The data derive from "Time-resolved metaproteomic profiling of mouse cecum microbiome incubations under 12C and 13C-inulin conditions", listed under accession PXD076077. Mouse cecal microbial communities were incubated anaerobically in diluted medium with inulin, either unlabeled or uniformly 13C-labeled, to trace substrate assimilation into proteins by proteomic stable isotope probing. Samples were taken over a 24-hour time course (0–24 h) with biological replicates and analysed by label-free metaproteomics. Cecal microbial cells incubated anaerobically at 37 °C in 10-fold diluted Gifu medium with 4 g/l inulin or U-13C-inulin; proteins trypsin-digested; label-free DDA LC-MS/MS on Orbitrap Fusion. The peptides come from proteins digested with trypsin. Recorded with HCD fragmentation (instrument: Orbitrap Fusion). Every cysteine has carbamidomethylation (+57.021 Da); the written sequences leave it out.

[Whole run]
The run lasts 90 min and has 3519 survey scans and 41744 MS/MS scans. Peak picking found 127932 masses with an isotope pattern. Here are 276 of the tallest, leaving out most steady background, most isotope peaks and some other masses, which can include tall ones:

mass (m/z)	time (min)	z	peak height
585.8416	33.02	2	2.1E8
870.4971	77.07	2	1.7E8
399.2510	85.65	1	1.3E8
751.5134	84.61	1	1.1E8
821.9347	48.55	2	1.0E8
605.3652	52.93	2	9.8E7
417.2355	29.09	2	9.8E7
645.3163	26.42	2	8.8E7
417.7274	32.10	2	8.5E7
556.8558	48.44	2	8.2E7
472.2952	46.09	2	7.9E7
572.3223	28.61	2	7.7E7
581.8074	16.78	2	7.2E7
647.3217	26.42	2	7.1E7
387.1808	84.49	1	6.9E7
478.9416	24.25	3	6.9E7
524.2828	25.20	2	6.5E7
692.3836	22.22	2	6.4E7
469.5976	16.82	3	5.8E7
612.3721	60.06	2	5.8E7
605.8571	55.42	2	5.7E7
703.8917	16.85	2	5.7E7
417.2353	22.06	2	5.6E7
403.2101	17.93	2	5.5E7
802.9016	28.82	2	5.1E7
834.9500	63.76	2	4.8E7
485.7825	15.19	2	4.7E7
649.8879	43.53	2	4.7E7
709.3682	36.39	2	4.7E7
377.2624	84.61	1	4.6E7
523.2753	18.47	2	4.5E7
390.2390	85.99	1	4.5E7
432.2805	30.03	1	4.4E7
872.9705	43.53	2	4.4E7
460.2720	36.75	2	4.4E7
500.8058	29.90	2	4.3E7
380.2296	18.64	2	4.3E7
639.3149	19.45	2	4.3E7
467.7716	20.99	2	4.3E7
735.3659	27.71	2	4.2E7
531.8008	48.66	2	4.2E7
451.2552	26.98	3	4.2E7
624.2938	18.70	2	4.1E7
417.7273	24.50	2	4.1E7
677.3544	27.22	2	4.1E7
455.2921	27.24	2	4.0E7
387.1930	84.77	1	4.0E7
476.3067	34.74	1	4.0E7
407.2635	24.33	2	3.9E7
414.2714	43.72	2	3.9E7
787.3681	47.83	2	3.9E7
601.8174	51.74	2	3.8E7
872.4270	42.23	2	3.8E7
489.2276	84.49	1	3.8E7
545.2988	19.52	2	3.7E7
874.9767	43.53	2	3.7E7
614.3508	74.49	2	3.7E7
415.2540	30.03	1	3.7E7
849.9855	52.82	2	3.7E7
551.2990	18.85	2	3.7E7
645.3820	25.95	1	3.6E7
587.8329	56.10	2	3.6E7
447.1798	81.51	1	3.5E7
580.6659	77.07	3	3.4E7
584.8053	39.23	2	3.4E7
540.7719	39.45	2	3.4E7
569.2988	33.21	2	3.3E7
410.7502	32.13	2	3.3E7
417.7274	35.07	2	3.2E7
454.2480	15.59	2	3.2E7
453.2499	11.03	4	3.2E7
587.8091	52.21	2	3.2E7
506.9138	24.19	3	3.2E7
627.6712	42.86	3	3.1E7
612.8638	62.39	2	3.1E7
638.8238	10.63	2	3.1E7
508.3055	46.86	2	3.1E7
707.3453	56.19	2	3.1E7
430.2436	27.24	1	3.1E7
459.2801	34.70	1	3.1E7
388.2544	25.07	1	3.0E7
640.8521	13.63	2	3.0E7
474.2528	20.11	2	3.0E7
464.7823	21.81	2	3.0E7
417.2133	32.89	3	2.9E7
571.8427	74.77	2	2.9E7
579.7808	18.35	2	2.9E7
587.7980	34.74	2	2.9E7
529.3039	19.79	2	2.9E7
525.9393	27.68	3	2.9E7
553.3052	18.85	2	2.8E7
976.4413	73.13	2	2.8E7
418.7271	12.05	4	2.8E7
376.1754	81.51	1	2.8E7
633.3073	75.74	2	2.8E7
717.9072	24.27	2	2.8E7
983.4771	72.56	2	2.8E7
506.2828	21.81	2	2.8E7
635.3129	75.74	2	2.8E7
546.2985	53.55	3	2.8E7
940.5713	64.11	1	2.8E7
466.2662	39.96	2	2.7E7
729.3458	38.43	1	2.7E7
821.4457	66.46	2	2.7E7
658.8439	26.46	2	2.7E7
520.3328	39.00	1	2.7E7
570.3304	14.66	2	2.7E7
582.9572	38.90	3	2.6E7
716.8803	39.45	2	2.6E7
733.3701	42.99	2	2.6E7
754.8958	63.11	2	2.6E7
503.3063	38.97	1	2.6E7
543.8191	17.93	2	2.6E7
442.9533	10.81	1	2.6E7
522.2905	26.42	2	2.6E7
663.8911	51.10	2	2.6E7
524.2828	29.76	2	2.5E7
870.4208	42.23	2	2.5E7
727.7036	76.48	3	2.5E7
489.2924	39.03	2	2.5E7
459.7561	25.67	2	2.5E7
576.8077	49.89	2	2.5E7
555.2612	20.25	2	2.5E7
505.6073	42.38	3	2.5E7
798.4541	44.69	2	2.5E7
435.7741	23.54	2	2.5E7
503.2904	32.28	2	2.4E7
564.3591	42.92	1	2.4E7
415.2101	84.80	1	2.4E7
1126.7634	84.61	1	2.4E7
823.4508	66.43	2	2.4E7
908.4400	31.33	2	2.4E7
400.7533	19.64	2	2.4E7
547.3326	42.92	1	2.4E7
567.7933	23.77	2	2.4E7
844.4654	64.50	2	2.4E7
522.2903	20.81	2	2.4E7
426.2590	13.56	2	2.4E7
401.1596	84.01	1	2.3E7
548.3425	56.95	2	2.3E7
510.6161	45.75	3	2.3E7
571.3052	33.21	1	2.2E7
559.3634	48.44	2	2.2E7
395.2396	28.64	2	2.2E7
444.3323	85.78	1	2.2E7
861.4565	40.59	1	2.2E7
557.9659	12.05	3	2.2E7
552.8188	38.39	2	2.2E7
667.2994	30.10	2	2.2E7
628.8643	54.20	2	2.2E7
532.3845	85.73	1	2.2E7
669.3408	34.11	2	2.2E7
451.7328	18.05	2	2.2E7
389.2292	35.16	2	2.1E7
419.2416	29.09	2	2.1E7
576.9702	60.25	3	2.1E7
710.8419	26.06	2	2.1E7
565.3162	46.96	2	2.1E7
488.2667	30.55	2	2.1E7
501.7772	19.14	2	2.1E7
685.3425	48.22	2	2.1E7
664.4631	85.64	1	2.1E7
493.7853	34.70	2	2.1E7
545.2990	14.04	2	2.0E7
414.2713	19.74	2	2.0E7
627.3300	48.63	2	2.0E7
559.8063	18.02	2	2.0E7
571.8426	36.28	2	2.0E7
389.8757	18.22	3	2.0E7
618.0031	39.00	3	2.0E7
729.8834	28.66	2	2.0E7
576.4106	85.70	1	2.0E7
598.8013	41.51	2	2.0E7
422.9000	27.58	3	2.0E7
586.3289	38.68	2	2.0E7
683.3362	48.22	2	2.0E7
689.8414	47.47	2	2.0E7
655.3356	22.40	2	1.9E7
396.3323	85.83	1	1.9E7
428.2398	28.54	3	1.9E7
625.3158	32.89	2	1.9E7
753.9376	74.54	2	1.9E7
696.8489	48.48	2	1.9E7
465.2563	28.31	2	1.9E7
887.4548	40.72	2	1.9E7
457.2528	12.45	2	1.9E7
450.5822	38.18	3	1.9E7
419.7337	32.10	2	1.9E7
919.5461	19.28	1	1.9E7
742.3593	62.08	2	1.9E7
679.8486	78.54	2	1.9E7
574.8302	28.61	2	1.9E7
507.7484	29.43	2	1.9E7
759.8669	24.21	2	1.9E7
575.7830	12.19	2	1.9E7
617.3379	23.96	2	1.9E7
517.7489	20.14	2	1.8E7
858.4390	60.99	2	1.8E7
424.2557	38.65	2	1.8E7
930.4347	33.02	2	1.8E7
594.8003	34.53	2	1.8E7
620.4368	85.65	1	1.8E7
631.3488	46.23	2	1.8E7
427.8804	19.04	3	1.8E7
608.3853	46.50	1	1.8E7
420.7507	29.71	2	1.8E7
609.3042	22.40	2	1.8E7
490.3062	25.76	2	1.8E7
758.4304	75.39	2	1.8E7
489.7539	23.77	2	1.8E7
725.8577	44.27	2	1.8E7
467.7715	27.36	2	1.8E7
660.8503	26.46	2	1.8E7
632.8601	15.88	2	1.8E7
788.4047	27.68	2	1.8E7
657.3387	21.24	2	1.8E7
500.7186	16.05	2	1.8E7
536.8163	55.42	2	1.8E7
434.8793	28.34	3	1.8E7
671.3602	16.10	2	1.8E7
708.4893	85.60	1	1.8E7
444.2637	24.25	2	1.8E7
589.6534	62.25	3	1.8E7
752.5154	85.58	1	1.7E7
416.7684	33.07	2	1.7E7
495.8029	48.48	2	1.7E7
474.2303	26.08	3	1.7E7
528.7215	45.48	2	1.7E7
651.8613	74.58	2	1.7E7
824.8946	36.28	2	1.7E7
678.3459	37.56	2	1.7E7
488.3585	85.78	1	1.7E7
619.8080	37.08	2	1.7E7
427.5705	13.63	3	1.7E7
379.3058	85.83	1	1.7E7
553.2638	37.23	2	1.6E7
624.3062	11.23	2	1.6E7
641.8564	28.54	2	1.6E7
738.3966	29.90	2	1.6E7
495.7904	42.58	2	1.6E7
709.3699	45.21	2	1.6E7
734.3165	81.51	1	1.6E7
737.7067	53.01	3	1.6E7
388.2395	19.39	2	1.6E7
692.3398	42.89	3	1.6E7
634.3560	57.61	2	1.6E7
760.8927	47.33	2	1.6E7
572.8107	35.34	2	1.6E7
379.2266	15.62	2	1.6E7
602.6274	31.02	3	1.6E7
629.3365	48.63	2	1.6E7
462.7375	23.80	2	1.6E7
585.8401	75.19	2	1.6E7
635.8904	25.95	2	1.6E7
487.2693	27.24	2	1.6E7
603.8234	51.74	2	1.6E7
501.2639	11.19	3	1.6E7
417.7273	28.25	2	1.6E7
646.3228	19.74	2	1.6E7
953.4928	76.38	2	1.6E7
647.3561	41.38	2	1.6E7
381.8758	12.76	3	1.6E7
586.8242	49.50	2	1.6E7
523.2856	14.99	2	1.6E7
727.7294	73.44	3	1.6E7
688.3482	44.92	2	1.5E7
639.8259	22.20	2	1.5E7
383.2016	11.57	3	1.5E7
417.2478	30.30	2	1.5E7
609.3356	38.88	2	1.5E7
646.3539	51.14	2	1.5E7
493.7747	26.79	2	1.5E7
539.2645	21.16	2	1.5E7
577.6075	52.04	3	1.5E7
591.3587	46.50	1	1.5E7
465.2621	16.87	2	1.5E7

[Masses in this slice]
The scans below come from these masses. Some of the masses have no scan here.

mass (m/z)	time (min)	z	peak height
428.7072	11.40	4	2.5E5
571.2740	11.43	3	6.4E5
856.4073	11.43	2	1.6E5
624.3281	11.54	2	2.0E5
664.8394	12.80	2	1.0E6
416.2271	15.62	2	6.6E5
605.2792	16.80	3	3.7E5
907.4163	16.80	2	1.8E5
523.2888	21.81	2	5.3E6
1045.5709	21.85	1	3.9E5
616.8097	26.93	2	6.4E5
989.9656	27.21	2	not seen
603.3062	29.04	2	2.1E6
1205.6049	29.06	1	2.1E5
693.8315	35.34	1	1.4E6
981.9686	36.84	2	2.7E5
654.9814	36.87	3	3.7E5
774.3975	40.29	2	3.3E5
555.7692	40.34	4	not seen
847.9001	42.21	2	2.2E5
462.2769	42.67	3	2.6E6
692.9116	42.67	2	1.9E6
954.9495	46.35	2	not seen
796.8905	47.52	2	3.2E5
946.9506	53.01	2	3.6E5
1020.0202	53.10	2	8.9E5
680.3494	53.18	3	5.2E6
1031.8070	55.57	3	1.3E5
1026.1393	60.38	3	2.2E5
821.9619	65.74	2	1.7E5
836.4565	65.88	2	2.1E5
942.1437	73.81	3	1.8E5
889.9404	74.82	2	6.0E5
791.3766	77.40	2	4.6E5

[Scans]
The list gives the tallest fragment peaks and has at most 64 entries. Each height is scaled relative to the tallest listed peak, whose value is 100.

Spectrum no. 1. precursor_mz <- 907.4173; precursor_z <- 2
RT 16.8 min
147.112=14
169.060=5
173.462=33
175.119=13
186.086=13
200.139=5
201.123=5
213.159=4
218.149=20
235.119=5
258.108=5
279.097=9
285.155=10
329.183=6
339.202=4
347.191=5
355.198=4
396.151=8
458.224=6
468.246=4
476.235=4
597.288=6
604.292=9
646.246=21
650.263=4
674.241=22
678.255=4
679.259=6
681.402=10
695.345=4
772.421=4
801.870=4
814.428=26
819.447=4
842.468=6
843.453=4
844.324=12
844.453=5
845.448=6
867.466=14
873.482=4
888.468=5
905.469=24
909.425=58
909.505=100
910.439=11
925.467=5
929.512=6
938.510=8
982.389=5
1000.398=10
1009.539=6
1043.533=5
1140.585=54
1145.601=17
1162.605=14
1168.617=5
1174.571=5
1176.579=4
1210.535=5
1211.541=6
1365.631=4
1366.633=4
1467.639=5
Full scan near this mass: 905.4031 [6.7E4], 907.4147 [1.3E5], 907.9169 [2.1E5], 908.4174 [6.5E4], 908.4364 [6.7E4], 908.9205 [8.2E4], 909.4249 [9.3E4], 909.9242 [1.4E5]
Potential peptides:
  YDEEHPTQPIQEEAK (prob. 99%)
Fragment annotation: y1 +K (147.112), y2 +A (218.149), y3 +E (347.191), y4 +E (476.235), y5 +Q (604.292), y7 +PI (814.428), y9 +TQ (1043.533), y10 +P (1140.585), b2 +YD (279.097), b5 +EEH (674.241), b8 +PTQ (1000.398), b10 +PI (1210.535), b12 +QE (1467.639), y2-H2O (200.139), y2-NH3 (201.123), y3-H2O (329.183), y4-H2O (458.224), y8-NH3 (925.467), b8-H2O (982.389), a5 (646.246), int QPI (339.202), int EEH (396.151), int PIQE (468.246), int PIQEE (597.288), b10 13C (1211.541)

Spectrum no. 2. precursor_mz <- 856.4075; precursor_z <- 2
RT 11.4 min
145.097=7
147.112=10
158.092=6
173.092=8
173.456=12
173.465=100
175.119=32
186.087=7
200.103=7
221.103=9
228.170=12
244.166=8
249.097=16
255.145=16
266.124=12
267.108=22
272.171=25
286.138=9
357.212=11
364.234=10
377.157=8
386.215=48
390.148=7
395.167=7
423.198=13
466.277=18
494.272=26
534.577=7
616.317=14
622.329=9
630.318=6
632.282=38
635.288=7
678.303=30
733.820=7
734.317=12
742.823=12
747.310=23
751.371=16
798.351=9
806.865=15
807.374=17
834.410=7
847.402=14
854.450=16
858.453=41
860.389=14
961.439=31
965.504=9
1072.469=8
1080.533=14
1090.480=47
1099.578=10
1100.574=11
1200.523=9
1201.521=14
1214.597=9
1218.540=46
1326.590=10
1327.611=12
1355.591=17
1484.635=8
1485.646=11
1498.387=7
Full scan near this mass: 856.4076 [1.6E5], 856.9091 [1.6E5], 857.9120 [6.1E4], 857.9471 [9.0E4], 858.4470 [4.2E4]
Potential peptides:
  VKEHQETLDMDNPR (prob. 99%)
Fragment annotation: y1 +R (175.119), y2 +P (272.171), y3 +N (386.215), y5 +MD (632.282), y6 +D (747.310), y7 +L (860.389), y8 +T (961.439), y9 +E (1090.480), y10 +Q (1218.540), y11 +H (1355.591), y11^2 (678.303), y12 +E (1484.635), y12^2 (742.823), y13^2 +K (806.865), b2 +VK (228.170), b3 +E (357.212), b4 +H (494.272), b5 +Q (622.329), b6 +E (751.371), b8 +TL (965.504), b9 +D (1080.533), b11 +MD (1326.590), y1-NH3 (158.092), y2-NH3 (255.145), y9-H2O (1072.469), y10-H2O (1200.523), y10-NH3 (1201.521), y12-H2O^2 (733.820), y12-NH3^2 (734.317), y13-NH3^2 (798.351), b7-H2O (834.410), a4 (466.277), precursor-H2O^2 (847.402), int EH-H2O (249.097), int HQ (266.124), int EH (267.108), int EHQ-H2O (377.157), int EHQ (395.167), y13^2 13C (807.374), y12 13C (1485.646)

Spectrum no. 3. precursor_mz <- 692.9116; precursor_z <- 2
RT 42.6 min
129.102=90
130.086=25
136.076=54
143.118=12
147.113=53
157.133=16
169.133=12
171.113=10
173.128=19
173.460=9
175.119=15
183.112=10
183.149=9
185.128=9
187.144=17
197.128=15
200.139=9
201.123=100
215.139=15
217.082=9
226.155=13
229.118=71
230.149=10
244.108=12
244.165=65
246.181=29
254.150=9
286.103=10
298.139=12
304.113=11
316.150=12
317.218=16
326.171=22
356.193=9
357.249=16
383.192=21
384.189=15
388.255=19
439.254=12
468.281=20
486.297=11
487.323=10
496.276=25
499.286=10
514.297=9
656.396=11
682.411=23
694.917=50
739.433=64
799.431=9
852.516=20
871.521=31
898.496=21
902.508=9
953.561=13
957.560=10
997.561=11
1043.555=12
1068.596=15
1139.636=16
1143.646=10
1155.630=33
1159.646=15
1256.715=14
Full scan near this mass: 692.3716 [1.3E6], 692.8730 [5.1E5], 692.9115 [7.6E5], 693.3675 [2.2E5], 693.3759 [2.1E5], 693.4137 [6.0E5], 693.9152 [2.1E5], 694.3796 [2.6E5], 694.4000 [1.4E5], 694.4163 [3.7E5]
Potential peptides:
  KTGNIGDIVVAAVK (prob. 99%)
Fragment annotation: y1 +K (147.113), y2 +V (246.181), y3 +A (317.218), y4 +A (388.255), y5 +V (487.323), y9 (871.521), y13 (1256.715), b2 +KT (230.149), b5 +GNI (514.297), b8 +GDI (799.431), b9 +V (898.496), b10 +V (997.561), b10^2 (499.286), b11 +A (1068.596), b12 +A (1139.636), y1-H2O (129.102), y1-NH3 (130.086), b4-NH3 (384.189)

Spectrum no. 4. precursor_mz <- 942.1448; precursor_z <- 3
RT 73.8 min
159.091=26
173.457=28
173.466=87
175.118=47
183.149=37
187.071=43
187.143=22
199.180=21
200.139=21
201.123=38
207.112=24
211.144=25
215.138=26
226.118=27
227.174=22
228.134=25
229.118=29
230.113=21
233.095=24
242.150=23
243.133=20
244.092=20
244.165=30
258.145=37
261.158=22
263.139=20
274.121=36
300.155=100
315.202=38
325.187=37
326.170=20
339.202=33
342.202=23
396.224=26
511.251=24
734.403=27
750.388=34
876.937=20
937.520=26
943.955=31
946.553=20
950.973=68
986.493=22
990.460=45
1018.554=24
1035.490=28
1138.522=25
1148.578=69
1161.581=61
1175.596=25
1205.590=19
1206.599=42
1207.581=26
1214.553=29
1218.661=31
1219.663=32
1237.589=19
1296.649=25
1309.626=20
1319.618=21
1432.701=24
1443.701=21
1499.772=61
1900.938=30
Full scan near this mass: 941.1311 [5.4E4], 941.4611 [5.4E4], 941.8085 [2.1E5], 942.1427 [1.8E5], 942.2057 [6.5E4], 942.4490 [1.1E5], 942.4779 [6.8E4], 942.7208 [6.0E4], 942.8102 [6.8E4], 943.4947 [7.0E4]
Potential peptides:
  DAIIDPINAPVNGTLDTISYADELHR picked at isotope +1 (prob. 90%)
Fragment annotation: y1 +R (175.118), y8 (990.460), y11 +DTI (1319.618), y12 +L (1432.701), y17 (1900.938), y17^2 (950.973), y18^2 +A (986.493), y21^2 +PIN (1148.578), b2 +DA (187.071), b3 +I (300.155), int PIN (325.187), int IDP (326.170), int IID (342.202), int PINA (396.224)

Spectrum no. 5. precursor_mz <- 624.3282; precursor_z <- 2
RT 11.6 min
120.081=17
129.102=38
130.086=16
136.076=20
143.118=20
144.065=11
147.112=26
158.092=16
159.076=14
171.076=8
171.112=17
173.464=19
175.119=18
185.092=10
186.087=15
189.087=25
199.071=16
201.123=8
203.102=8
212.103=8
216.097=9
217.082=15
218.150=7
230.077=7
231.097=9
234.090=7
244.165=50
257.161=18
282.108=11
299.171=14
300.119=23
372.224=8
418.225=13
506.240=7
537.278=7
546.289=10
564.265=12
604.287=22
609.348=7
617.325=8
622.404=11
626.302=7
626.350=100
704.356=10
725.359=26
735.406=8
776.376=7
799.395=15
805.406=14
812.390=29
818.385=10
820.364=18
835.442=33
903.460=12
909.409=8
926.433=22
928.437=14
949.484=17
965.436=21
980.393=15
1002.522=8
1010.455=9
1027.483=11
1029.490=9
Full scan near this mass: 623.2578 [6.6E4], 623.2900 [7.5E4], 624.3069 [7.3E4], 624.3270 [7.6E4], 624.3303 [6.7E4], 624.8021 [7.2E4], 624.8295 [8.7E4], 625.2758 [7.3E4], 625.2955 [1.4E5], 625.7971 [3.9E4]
Potential peptides: no confident match

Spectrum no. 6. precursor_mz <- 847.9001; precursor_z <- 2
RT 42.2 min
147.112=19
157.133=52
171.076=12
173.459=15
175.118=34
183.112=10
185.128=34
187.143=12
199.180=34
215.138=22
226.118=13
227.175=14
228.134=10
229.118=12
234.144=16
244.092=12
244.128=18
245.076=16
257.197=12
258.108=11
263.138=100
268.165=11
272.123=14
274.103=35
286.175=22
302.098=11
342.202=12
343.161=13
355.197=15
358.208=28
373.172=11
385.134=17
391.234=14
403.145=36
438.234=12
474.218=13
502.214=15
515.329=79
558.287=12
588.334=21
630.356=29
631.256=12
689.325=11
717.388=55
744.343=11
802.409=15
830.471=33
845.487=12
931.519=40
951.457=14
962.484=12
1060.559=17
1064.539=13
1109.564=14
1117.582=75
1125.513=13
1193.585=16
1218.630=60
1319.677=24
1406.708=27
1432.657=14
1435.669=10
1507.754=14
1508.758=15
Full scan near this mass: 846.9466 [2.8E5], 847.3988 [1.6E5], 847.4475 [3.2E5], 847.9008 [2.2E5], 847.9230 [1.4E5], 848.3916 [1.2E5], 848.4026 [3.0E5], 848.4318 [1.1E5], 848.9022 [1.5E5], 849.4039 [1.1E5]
Potential peptides:
  TGDEVELMADDKKPF (prob. 99%)
Fragment annotation: y2 +PF (263.138), y3 +K (391.234), y8 (951.457), y9 +L (1064.539), y10 +E (1193.585), b3 +TGD (274.103), b4 +E (403.145), b5 +V (502.214), b6 +E (631.256), b7 +L (744.343), b13 (1432.657), y7-H2O (802.409), b4-H2O (385.134), a5 (474.218), int GDE (302.098), int VEL (342.202)

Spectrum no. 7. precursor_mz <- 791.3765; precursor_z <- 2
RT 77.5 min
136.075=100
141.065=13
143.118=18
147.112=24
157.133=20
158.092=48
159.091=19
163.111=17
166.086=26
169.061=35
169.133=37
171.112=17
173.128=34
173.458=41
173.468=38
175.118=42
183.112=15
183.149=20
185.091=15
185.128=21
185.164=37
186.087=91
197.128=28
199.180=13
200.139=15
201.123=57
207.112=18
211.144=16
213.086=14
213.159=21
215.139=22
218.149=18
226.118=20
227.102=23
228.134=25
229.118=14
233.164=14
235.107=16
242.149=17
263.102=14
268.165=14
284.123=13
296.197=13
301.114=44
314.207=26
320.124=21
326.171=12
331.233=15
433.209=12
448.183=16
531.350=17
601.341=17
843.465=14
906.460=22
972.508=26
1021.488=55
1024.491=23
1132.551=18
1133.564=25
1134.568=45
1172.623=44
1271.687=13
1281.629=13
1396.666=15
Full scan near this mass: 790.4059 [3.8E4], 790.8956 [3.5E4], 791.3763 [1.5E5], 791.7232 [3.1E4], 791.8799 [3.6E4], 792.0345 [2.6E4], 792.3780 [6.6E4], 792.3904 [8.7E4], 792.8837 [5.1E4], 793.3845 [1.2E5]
Potential peptides:
  NADFIDEMDSLLAK (prob. 99%)
Fragment annotation: y1 +K (147.112), y2 +A (218.149), y3 +L (331.233), y5 +SL (531.350), y8 +EMD (906.460), y9 +D (1021.488), y10 +I (1134.568), y11 +F (1281.629), y12 +D (1396.666), b2 +NA (186.087), b3 +D (301.114), b4 +F (448.183), y2-H2O (200.139), y2-NH3 (201.123), y3-NH3 (314.207), b2-NH3 (169.061), a2 (158.092)

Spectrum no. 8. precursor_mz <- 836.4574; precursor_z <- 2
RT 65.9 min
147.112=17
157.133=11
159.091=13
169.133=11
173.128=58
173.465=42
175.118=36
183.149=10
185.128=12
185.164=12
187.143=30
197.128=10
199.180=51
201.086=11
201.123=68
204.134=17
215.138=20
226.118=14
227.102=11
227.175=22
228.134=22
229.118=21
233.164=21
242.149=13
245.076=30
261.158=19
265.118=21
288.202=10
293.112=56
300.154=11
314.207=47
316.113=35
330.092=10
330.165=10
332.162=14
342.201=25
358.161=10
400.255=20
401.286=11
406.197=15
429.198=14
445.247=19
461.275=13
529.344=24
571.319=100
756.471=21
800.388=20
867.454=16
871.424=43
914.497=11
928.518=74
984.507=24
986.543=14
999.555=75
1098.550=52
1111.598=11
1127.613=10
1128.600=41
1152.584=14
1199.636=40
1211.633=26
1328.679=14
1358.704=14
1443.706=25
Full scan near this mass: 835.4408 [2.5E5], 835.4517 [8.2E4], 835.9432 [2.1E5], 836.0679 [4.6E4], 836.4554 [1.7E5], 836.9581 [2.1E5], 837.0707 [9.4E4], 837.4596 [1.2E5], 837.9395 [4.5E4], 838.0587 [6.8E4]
Potential peptides:
  TVLFINLANDPAVER (prob. 99%)
Fragment annotation: y1 +R (175.118), y5 (571.319), y7 +ND (800.388), y8 +A (871.424), y9 +L (984.507), y10 +N (1098.550), y11 +I (1211.633), y12 +F (1358.704), b2 +TV (201.123), b3 +L (314.207), b4 +F (461.275), a2 (173.128), int AVE (300.154)
Looks chimeric with: LLDEAQAGDNIGALLR [z=2] - b2 (227.175), y2 (288.202), b3 (342.201), y3 (401.286), y5 (529.344), y7 (756.471), y9 (928.518), y10 (999.555), y11 (1127.613)

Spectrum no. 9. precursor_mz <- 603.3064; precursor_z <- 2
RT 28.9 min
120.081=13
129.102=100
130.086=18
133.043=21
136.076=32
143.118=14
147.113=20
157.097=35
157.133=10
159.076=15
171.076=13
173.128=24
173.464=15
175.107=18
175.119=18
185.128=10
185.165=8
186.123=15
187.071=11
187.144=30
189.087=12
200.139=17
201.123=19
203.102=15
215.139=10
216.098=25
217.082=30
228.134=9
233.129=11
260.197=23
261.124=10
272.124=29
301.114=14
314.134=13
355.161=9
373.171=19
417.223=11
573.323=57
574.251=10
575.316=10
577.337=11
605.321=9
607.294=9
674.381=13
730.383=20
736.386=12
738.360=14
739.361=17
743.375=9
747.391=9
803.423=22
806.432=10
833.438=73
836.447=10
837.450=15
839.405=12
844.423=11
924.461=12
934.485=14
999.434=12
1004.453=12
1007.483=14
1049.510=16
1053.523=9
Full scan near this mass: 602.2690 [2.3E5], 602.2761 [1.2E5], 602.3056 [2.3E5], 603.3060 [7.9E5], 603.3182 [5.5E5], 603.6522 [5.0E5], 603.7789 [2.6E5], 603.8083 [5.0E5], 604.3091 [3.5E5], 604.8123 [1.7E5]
Potential peptides:
  GVDTPYPTDIK (prob. 99%)
Fragment annotation: y1 +K (147.113), y2 +I (260.197), y5 +PTD (573.323), y6 +Y (736.386), y7 +P (833.438), y7^2 (417.223), y8 +T (934.485), y9 +D (1049.510), b2 +GV (157.097), b3 +D (272.124), b4 +T (373.171), y1-NH3 (130.086), b4-H2O (355.161), a2 (129.102), int DT-CO (189.087), int DT (217.082), int PY-CO (233.129), int PY (261.124), int DTP (314.134), int PYPTD (574.251), immonium Y (136.076)
Looks chimeric with: GENVEVTDALR [z=2] - y1 (175.119), b2 (187.071), b3 (301.114), y5 (575.316), y6 (674.381), y7 (803.423)

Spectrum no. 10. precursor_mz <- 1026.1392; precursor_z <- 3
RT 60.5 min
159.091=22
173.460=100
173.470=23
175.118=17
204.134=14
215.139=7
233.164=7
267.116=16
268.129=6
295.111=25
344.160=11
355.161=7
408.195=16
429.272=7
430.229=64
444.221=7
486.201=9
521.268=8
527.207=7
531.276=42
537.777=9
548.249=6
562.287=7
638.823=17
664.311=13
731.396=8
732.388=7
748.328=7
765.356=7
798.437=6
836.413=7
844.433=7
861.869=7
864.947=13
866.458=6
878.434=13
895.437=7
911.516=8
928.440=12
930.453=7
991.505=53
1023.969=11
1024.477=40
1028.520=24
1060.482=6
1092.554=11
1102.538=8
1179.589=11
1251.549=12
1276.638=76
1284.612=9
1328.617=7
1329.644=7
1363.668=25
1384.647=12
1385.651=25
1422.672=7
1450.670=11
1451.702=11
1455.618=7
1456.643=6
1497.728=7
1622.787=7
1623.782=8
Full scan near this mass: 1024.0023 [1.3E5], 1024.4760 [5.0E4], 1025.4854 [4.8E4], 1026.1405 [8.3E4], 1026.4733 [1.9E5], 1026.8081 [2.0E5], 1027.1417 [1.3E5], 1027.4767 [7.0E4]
Potential peptides:
  MYIANATGCSSIWGNSSPSTPYTVTPEGK (prob. 99%)
Fragment annotation: y2 +GK (204.134), y4 +PE (430.229), y5 +T (531.276), y7 +TV (731.396), y9 +PY (991.505), y10 +T (1092.554), y11 +S (1179.589), y12 +P (1276.638), y12^2 (638.823), y13 +S (1363.668), b2 +MY (295.111), b3 +I (408.195), b6 +ANA (664.311), b7 +T (765.356), y10-H2O^2 (537.777), b7-NH3 (748.328), b12-H2O (1251.549), a2 (267.116), int SIWG (444.221), int PYTVT (562.287), immonium W (159.091)

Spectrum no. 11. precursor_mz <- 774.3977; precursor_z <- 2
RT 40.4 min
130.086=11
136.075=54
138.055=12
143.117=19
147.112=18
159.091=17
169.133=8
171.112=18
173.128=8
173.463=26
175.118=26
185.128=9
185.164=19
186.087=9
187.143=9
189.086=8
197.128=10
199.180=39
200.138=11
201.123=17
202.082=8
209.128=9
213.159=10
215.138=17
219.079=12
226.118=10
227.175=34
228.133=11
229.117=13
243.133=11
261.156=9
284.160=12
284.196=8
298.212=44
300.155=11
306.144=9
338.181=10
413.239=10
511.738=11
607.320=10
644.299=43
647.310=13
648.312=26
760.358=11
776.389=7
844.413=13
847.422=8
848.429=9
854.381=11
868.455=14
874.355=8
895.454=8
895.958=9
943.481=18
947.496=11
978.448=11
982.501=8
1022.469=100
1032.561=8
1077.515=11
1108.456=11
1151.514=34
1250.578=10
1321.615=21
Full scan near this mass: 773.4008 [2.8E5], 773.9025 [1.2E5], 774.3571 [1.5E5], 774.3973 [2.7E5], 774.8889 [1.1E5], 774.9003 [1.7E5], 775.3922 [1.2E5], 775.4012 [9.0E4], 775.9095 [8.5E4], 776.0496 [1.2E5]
Potential peptides:
  IIAVEPASCPSFTR (prob. 99%)
Fragment annotation: y1 +R (175.118), y5 (607.320), y7 +SC (854.381), y9 +PA (1022.469), y9^2 (511.738), y10 +E (1151.514), y11 +V (1250.578), y12 +A (1321.615), b2 +II (227.175), b3 +A (298.212), a2 (199.180), int IAV (284.196), int AVE (300.155), int IAVE (413.239)

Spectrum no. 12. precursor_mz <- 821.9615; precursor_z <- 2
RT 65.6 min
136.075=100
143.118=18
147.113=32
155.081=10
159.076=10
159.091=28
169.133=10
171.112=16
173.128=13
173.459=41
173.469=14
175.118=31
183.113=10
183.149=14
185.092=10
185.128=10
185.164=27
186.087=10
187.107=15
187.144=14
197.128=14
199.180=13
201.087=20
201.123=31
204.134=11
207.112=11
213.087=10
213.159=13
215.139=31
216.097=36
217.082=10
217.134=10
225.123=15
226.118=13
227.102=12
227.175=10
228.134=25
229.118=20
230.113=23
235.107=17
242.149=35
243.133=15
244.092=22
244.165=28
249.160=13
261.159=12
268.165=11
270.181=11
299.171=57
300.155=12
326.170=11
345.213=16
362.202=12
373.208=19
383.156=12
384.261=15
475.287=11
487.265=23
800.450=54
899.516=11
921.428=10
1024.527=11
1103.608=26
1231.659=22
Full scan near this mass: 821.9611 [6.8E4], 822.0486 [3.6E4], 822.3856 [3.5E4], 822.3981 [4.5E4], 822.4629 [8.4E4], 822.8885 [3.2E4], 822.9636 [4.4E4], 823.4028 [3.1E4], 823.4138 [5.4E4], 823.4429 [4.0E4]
Potential peptides:
  IQGIGAGFVPEVLNTK (prob. 99%)
Fragment annotation: y1 +K (147.113), y3 +NT (362.202), y4 +L (475.287), y7 +PEV (800.450), y8 +V (899.516), y10 +GF (1103.608), y12 +GA (1231.659), b2 +IQ (242.149), b3 +G (299.171), b2-NH3 (225.123), int GAG (186.087), int GIG (228.134), int VPE (326.170)

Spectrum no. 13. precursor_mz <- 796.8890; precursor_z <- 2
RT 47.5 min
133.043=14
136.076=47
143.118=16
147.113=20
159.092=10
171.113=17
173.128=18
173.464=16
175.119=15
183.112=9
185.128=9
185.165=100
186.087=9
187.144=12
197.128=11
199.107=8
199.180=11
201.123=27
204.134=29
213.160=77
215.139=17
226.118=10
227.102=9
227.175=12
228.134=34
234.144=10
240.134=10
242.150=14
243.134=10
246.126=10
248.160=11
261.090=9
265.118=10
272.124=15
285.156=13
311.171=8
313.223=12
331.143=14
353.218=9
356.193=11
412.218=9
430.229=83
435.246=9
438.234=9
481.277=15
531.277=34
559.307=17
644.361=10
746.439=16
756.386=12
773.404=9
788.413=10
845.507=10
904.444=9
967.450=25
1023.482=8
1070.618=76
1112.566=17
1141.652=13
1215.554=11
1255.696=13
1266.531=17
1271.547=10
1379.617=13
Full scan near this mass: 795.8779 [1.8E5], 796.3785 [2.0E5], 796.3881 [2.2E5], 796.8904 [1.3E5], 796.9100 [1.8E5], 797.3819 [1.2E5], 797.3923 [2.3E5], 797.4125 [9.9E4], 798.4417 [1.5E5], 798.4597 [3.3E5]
Potential peptides:
  LVLSCDMEITPEGK picked at isotope +1 (prob. 99%)
Fragment annotation: y1 +K (147.113), y2 +G (204.134), y4 +PE (430.229), y5 +T (531.277), y6 +I (644.361), y7 +E (773.404), y8 +M (904.444), y11 +SCD (1266.531), y12 +L (1379.617), b2 +LV (213.160), y4-H2O (412.218), a2 (185.165), immonium C(cam) (133.043)

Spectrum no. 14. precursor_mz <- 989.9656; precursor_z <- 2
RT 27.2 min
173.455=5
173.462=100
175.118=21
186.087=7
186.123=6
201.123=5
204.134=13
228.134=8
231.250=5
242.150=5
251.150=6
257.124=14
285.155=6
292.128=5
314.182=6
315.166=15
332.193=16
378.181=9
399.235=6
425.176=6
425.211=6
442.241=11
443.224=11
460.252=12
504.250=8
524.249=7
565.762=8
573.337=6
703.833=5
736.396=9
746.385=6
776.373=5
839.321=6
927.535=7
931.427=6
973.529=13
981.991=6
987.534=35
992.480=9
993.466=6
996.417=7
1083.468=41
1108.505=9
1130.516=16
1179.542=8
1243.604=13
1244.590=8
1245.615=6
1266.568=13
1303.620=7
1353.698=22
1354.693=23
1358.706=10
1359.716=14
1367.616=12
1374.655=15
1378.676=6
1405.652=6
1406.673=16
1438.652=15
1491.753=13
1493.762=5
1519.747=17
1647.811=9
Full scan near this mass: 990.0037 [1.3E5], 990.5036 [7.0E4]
Potential peptides:
  AANAGGVATSALEM(+15.99)SQNSQR (prob. 90%)
Fragment annotation: y1 +R (175.118), y4 +NSQ (504.250), y9 (1108.505), y10 +A (1179.542), y11 +S (1266.568), y12 +T (1367.616), y13 +A (1438.652), b3 +AAN (257.124), y12-CH4SO (1303.620), y13-CH4SO (1374.655), b6-NH3 (425.176), b7-NH3 (524.249)

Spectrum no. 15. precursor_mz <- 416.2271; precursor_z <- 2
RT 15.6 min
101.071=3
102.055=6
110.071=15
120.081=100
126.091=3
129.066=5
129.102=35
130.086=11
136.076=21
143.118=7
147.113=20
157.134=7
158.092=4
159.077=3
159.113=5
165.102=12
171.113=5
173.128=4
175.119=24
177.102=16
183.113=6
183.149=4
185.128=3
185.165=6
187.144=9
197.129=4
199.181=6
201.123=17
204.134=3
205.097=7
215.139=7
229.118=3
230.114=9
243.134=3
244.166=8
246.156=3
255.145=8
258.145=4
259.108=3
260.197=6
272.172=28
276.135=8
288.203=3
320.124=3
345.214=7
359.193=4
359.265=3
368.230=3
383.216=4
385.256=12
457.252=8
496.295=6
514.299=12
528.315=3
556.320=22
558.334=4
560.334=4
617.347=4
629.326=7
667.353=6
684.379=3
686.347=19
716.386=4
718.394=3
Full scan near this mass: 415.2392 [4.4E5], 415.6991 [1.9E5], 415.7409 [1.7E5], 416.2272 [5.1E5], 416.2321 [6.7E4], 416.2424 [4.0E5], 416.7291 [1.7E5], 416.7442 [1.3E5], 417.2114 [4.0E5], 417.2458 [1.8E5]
Potential peptides:
  FQVNAPR (prob. 85%)
Fragment annotation: y1 +R (175.119), y2 +P (272.172), y4 +NA (457.252), y5 +V (556.320), y6 +Q (684.379), b2 +FQ (276.135), y1-NH3 (158.092), y2-NH3 (255.145), y6-NH3 (667.353), b2-NH3 (259.108), immonium Q (101.071), immonium F (120.081)

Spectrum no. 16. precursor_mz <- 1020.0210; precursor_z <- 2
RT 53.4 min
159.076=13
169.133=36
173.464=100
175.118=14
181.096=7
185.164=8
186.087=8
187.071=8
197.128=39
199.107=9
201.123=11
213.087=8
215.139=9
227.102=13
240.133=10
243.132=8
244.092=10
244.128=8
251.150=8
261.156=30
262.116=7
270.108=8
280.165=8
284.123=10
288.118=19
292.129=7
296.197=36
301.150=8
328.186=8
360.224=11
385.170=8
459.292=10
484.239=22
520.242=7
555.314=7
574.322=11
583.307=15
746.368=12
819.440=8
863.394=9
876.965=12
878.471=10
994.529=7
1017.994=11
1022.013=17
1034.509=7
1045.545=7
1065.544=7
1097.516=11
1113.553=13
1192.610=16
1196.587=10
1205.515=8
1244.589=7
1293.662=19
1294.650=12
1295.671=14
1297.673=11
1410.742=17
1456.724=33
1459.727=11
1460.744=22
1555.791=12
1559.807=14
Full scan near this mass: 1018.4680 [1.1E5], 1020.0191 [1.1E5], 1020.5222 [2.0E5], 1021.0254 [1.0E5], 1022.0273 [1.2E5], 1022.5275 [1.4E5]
Potential peptides:
  TGEPVVYTFDDKLDVVNK (prob. 99%)
Fragment annotation: y2 +NK (261.156), y3 +V (360.224), y4 +V (459.292), y5 +D (574.322), y9 (1045.545), y10 +F (1192.610), y11 +T (1293.662), y12 +Y (1456.724), y13 +V (1555.791), b2 +TG (159.076), b3 +E (288.118), b4 +P (385.170), b5 +V (484.239), b6 +V (583.307), b7 +Y (746.368), y2-NH3 (244.128), b3-H2O (270.108), a6 (555.314), int GEP (284.123), int PVV (296.197), int LDV (328.186)

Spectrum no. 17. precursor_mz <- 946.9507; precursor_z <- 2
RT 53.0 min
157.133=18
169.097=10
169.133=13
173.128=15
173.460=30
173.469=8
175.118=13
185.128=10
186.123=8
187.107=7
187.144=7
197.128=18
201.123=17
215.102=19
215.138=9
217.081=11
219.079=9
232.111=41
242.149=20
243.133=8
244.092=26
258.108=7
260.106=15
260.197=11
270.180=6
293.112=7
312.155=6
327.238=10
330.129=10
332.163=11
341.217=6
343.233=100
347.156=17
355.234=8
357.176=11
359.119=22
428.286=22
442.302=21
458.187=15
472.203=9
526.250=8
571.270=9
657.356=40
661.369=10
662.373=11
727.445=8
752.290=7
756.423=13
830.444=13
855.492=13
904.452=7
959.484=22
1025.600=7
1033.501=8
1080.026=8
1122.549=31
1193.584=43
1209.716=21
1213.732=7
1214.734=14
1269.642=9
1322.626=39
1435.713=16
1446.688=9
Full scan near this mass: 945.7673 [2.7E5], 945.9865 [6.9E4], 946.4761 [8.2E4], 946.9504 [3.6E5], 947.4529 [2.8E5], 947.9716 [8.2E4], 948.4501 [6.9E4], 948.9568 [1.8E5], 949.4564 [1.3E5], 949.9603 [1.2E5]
Potential peptides:
  VDDQLEAYEMQEVPVK (prob. 99%)
Fragment annotation: y3 +PVK (343.233), y4 +V (442.302), y7 +MQE (830.444), y8 +E (959.484), y9 +Y (1122.549), y10 +A (1193.584), y11 +E (1322.626), y12 +L (1435.713), b2 +VD (215.102), b3 +D (330.129), b4 +Q (458.187), b5 +L (571.270), a2 (187.107), int DQL (357.176), int DDQ (359.119), int DDQL (472.203)

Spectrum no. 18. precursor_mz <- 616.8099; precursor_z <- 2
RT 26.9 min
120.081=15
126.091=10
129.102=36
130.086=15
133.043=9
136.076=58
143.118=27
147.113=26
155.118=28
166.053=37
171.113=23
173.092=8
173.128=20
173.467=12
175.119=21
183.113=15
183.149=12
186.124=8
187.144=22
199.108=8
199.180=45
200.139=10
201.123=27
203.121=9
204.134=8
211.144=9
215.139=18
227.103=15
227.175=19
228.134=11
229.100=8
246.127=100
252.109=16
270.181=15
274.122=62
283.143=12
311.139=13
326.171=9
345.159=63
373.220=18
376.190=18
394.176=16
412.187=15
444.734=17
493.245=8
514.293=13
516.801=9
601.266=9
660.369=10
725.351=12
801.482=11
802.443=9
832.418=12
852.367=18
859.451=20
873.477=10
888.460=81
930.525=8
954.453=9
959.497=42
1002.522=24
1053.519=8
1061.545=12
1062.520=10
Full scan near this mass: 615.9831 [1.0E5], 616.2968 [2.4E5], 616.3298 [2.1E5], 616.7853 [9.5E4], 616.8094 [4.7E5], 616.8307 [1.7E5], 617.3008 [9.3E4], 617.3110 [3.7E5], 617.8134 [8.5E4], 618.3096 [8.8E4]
Potential peptides:
  CLAPMANTLNK (prob. 65%)
Fragment annotation: y1 +K (147.113), y6 (660.369), y8 +PM (888.460), y8^2 (444.734), y9 +A (959.497), b2 +CL (274.122), b3 +A (345.159), y1-H2O (129.102), y1-NH3 (130.086), b9-H2O (954.453), a1 (133.043), a2 (246.127)

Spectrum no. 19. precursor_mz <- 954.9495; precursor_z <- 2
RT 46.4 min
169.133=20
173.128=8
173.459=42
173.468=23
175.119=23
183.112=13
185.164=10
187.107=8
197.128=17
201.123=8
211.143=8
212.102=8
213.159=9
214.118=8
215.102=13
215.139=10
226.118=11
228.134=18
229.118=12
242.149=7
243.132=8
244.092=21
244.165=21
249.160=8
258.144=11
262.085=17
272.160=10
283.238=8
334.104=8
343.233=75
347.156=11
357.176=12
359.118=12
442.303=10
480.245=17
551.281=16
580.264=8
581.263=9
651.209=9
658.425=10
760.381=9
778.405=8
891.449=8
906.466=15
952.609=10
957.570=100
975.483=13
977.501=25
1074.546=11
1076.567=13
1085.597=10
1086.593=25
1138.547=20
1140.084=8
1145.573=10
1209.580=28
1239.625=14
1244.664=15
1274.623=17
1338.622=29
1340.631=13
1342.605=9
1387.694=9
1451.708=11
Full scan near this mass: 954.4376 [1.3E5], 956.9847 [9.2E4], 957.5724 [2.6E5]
Relative to scan 17, this peptide measures about 16.00 Da heavier. Shared peaks include that scan's b2, y3 and y4. Shifted by that mass: that scan's y8 to 975.483, y9 to 1138.547, y10 to 1209.580, y11 to 1338.622, y12 to 1451.708.
Potential peptides:
  VDDQLEAYEM(+15.99)QEVPVK (prob. 99%)
Fragment annotation: y3 +PVK (343.233), y4 +V (442.303), y8 (975.483), y9 +Y (1138.547), y10 +A (1209.580), y11 +E (1338.622), y12 +L (1451.708), b2 +VD (215.102), y9-CH4SO (1074.546), y11-CH4SO (1274.623), a2 (187.107), int DQL (357.176), int DDQ (359.118)

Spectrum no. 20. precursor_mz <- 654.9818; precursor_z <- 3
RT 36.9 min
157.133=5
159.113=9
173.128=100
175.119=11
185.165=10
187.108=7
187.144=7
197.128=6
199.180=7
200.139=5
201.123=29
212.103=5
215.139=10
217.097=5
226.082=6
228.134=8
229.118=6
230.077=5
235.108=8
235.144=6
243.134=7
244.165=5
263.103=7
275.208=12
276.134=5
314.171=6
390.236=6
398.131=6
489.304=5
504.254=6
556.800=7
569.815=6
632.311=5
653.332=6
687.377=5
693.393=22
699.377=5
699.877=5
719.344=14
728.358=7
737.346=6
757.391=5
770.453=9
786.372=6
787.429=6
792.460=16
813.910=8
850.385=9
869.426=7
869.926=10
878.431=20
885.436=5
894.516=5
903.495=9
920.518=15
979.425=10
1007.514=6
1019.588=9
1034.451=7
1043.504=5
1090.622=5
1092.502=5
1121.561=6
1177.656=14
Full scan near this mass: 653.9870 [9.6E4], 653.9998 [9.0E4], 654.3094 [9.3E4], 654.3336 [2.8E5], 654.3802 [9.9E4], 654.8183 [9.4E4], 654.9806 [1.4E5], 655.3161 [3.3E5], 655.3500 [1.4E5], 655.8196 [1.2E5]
Compared with scan 14, this peptide measures about 15.99 Da lighter. Recurring here: scan 14's y1 and y4. Moved by the same mass: scan 14's y9 to 1092.502.
Potential peptides:
  AANAGGVATSALEMSQNSQR (prob. 90%)
Fragment annotation: y1 +R (175.119), y4 +NSQ (504.254), y5 +Q (632.311), y6 +S (719.344), y7 +M (850.385), y8 +E (979.425), y9 +L (1092.502)

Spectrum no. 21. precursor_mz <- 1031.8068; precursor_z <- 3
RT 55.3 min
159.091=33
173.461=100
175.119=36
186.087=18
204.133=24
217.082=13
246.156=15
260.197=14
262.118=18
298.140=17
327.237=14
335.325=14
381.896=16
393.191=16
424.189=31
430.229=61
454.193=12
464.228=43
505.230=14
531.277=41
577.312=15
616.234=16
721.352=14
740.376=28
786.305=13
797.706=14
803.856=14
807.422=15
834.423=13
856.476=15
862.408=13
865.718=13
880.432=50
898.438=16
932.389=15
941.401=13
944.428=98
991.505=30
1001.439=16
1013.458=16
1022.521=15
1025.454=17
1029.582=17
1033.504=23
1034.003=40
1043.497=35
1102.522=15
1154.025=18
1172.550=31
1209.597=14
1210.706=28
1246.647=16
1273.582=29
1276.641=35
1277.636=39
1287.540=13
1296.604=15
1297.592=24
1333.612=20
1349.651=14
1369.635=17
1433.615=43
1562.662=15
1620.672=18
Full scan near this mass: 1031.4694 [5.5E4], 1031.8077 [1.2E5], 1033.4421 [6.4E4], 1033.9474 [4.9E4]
Potential peptides:
  M(+15.99)YIANATGCSSIWGNSSPSTPYTVTPEGK picked at isotope +1 (prob. 60%)
Fragment annotation: y2 +GK (204.133), y4 +PE (430.229), y5 +T (531.277), y9 (991.505), y12 +PST (1276.641), b3 +M(+15.99)YI (424.189), immonium W (159.091), y12 13C (1277.636)

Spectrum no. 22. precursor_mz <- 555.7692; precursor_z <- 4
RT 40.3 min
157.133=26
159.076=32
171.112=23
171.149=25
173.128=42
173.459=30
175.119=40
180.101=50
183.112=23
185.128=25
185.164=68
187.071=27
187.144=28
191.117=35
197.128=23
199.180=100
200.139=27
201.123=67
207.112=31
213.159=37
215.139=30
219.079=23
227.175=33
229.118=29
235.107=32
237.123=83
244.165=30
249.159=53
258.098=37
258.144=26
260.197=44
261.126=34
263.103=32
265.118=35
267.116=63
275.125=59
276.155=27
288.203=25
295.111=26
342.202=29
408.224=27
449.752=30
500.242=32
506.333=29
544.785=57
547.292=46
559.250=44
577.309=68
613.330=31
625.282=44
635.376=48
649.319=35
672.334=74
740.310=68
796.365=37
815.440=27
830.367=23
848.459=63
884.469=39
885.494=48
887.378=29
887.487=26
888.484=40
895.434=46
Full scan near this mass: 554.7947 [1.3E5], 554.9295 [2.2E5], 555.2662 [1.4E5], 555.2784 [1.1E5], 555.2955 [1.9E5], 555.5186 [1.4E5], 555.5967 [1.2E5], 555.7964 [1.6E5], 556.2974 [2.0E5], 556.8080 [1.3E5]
Potential peptides:
  HHPELTHFLFCGEELSHK picked at isotope +2 (prob. 35%)
Fragment annotation: y5 (613.330), b2 +HH (275.125), b8^2 (500.242)

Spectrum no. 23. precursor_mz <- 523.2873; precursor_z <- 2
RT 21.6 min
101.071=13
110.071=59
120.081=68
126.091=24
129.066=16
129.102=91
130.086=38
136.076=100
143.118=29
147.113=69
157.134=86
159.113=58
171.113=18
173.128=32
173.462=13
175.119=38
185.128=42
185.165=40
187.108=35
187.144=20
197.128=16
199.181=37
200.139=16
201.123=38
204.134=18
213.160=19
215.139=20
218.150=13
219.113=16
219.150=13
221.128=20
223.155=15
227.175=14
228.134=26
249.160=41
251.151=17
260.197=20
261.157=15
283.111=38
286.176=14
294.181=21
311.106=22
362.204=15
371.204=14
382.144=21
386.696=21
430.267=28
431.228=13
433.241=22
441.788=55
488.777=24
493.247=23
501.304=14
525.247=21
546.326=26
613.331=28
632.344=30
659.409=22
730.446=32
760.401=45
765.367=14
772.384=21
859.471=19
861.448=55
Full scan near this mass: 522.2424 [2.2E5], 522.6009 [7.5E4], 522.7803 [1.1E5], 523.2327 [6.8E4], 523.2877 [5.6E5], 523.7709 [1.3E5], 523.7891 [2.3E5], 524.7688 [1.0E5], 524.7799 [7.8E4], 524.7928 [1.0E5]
Potential peptides:
  ALTFLEHSK (prob. 99%)
Fragment annotation: y1 +K (147.113), y3 +HS (371.204), y5 +LE (613.331), y6 +F (760.401), y7 +T (861.448), y7^2 (431.228), b2 +AL (185.128), b3 +T (286.176), b4 +F (433.241), b5 +L (546.326), y1-H2O (129.102), y1-NH3 (130.086), a2 (157.134), int LTF (362.204), immonium H (110.071), immonium F (120.081)

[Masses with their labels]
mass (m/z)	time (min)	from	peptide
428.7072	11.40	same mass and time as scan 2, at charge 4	VKEHQETLDMDNPR
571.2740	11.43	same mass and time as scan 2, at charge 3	VKEHQETLDMDNPR
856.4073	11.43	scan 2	VKEHQETLDMDNPR
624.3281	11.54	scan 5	no label
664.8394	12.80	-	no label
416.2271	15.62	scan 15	FQVNAPR
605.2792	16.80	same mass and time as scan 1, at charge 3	YDEEHPTQPIQEEAK
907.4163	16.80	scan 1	YDEEHPTQPIQEEAK
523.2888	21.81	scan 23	ALTFLEHSK
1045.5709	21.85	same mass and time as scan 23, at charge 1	ALTFLEHSK
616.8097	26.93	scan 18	CLAPMANTLNK (uncertain)
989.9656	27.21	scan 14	AANAGGVATSALEM(+15.99)SQNSQR
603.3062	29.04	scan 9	GVDTPYPTDIK
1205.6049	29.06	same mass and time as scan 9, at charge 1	GVDTPYPTDIK
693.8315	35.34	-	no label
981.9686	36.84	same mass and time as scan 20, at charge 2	AANAGGVATSALEMSQNSQR
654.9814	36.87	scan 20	AANAGGVATSALEMSQNSQR
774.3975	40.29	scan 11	IIAVEPASCPSFTR
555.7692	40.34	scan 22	HHPELTHFLFCGEELSHK picked at isotope +2 (only a guess)
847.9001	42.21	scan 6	TGDEVELMADDKKPF
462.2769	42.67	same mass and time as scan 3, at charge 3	KTGNIGDIVVAAVK
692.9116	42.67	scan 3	KTGNIGDIVVAAVK
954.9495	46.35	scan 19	VDDQLEAYEM(+15.99)QEVPVK
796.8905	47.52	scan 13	LVLSCDMEITPEGK picked at isotope +1
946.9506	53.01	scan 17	VDDQLEAYEMQEVPVK
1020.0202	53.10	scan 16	TGEPVVYTFDDKLDVVNK
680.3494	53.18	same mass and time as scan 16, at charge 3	TGEPVVYTFDDKLDVVNK
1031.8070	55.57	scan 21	M(+15.99)YIANATGCSSIWGNSSPSTPYTVTPEGK picked at isotope +1 (uncertain)
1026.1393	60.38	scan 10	MYIANATGCSSIWGNSSPSTPYTVTPEGK
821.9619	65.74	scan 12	IQGIGAGFVPEVLNTK
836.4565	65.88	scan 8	TVLFINLANDPAVER
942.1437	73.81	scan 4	DAIIDPINAPVNGTLDTISYADELHR picked at isotope +1
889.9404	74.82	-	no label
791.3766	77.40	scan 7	NADFIDEMDSLLAK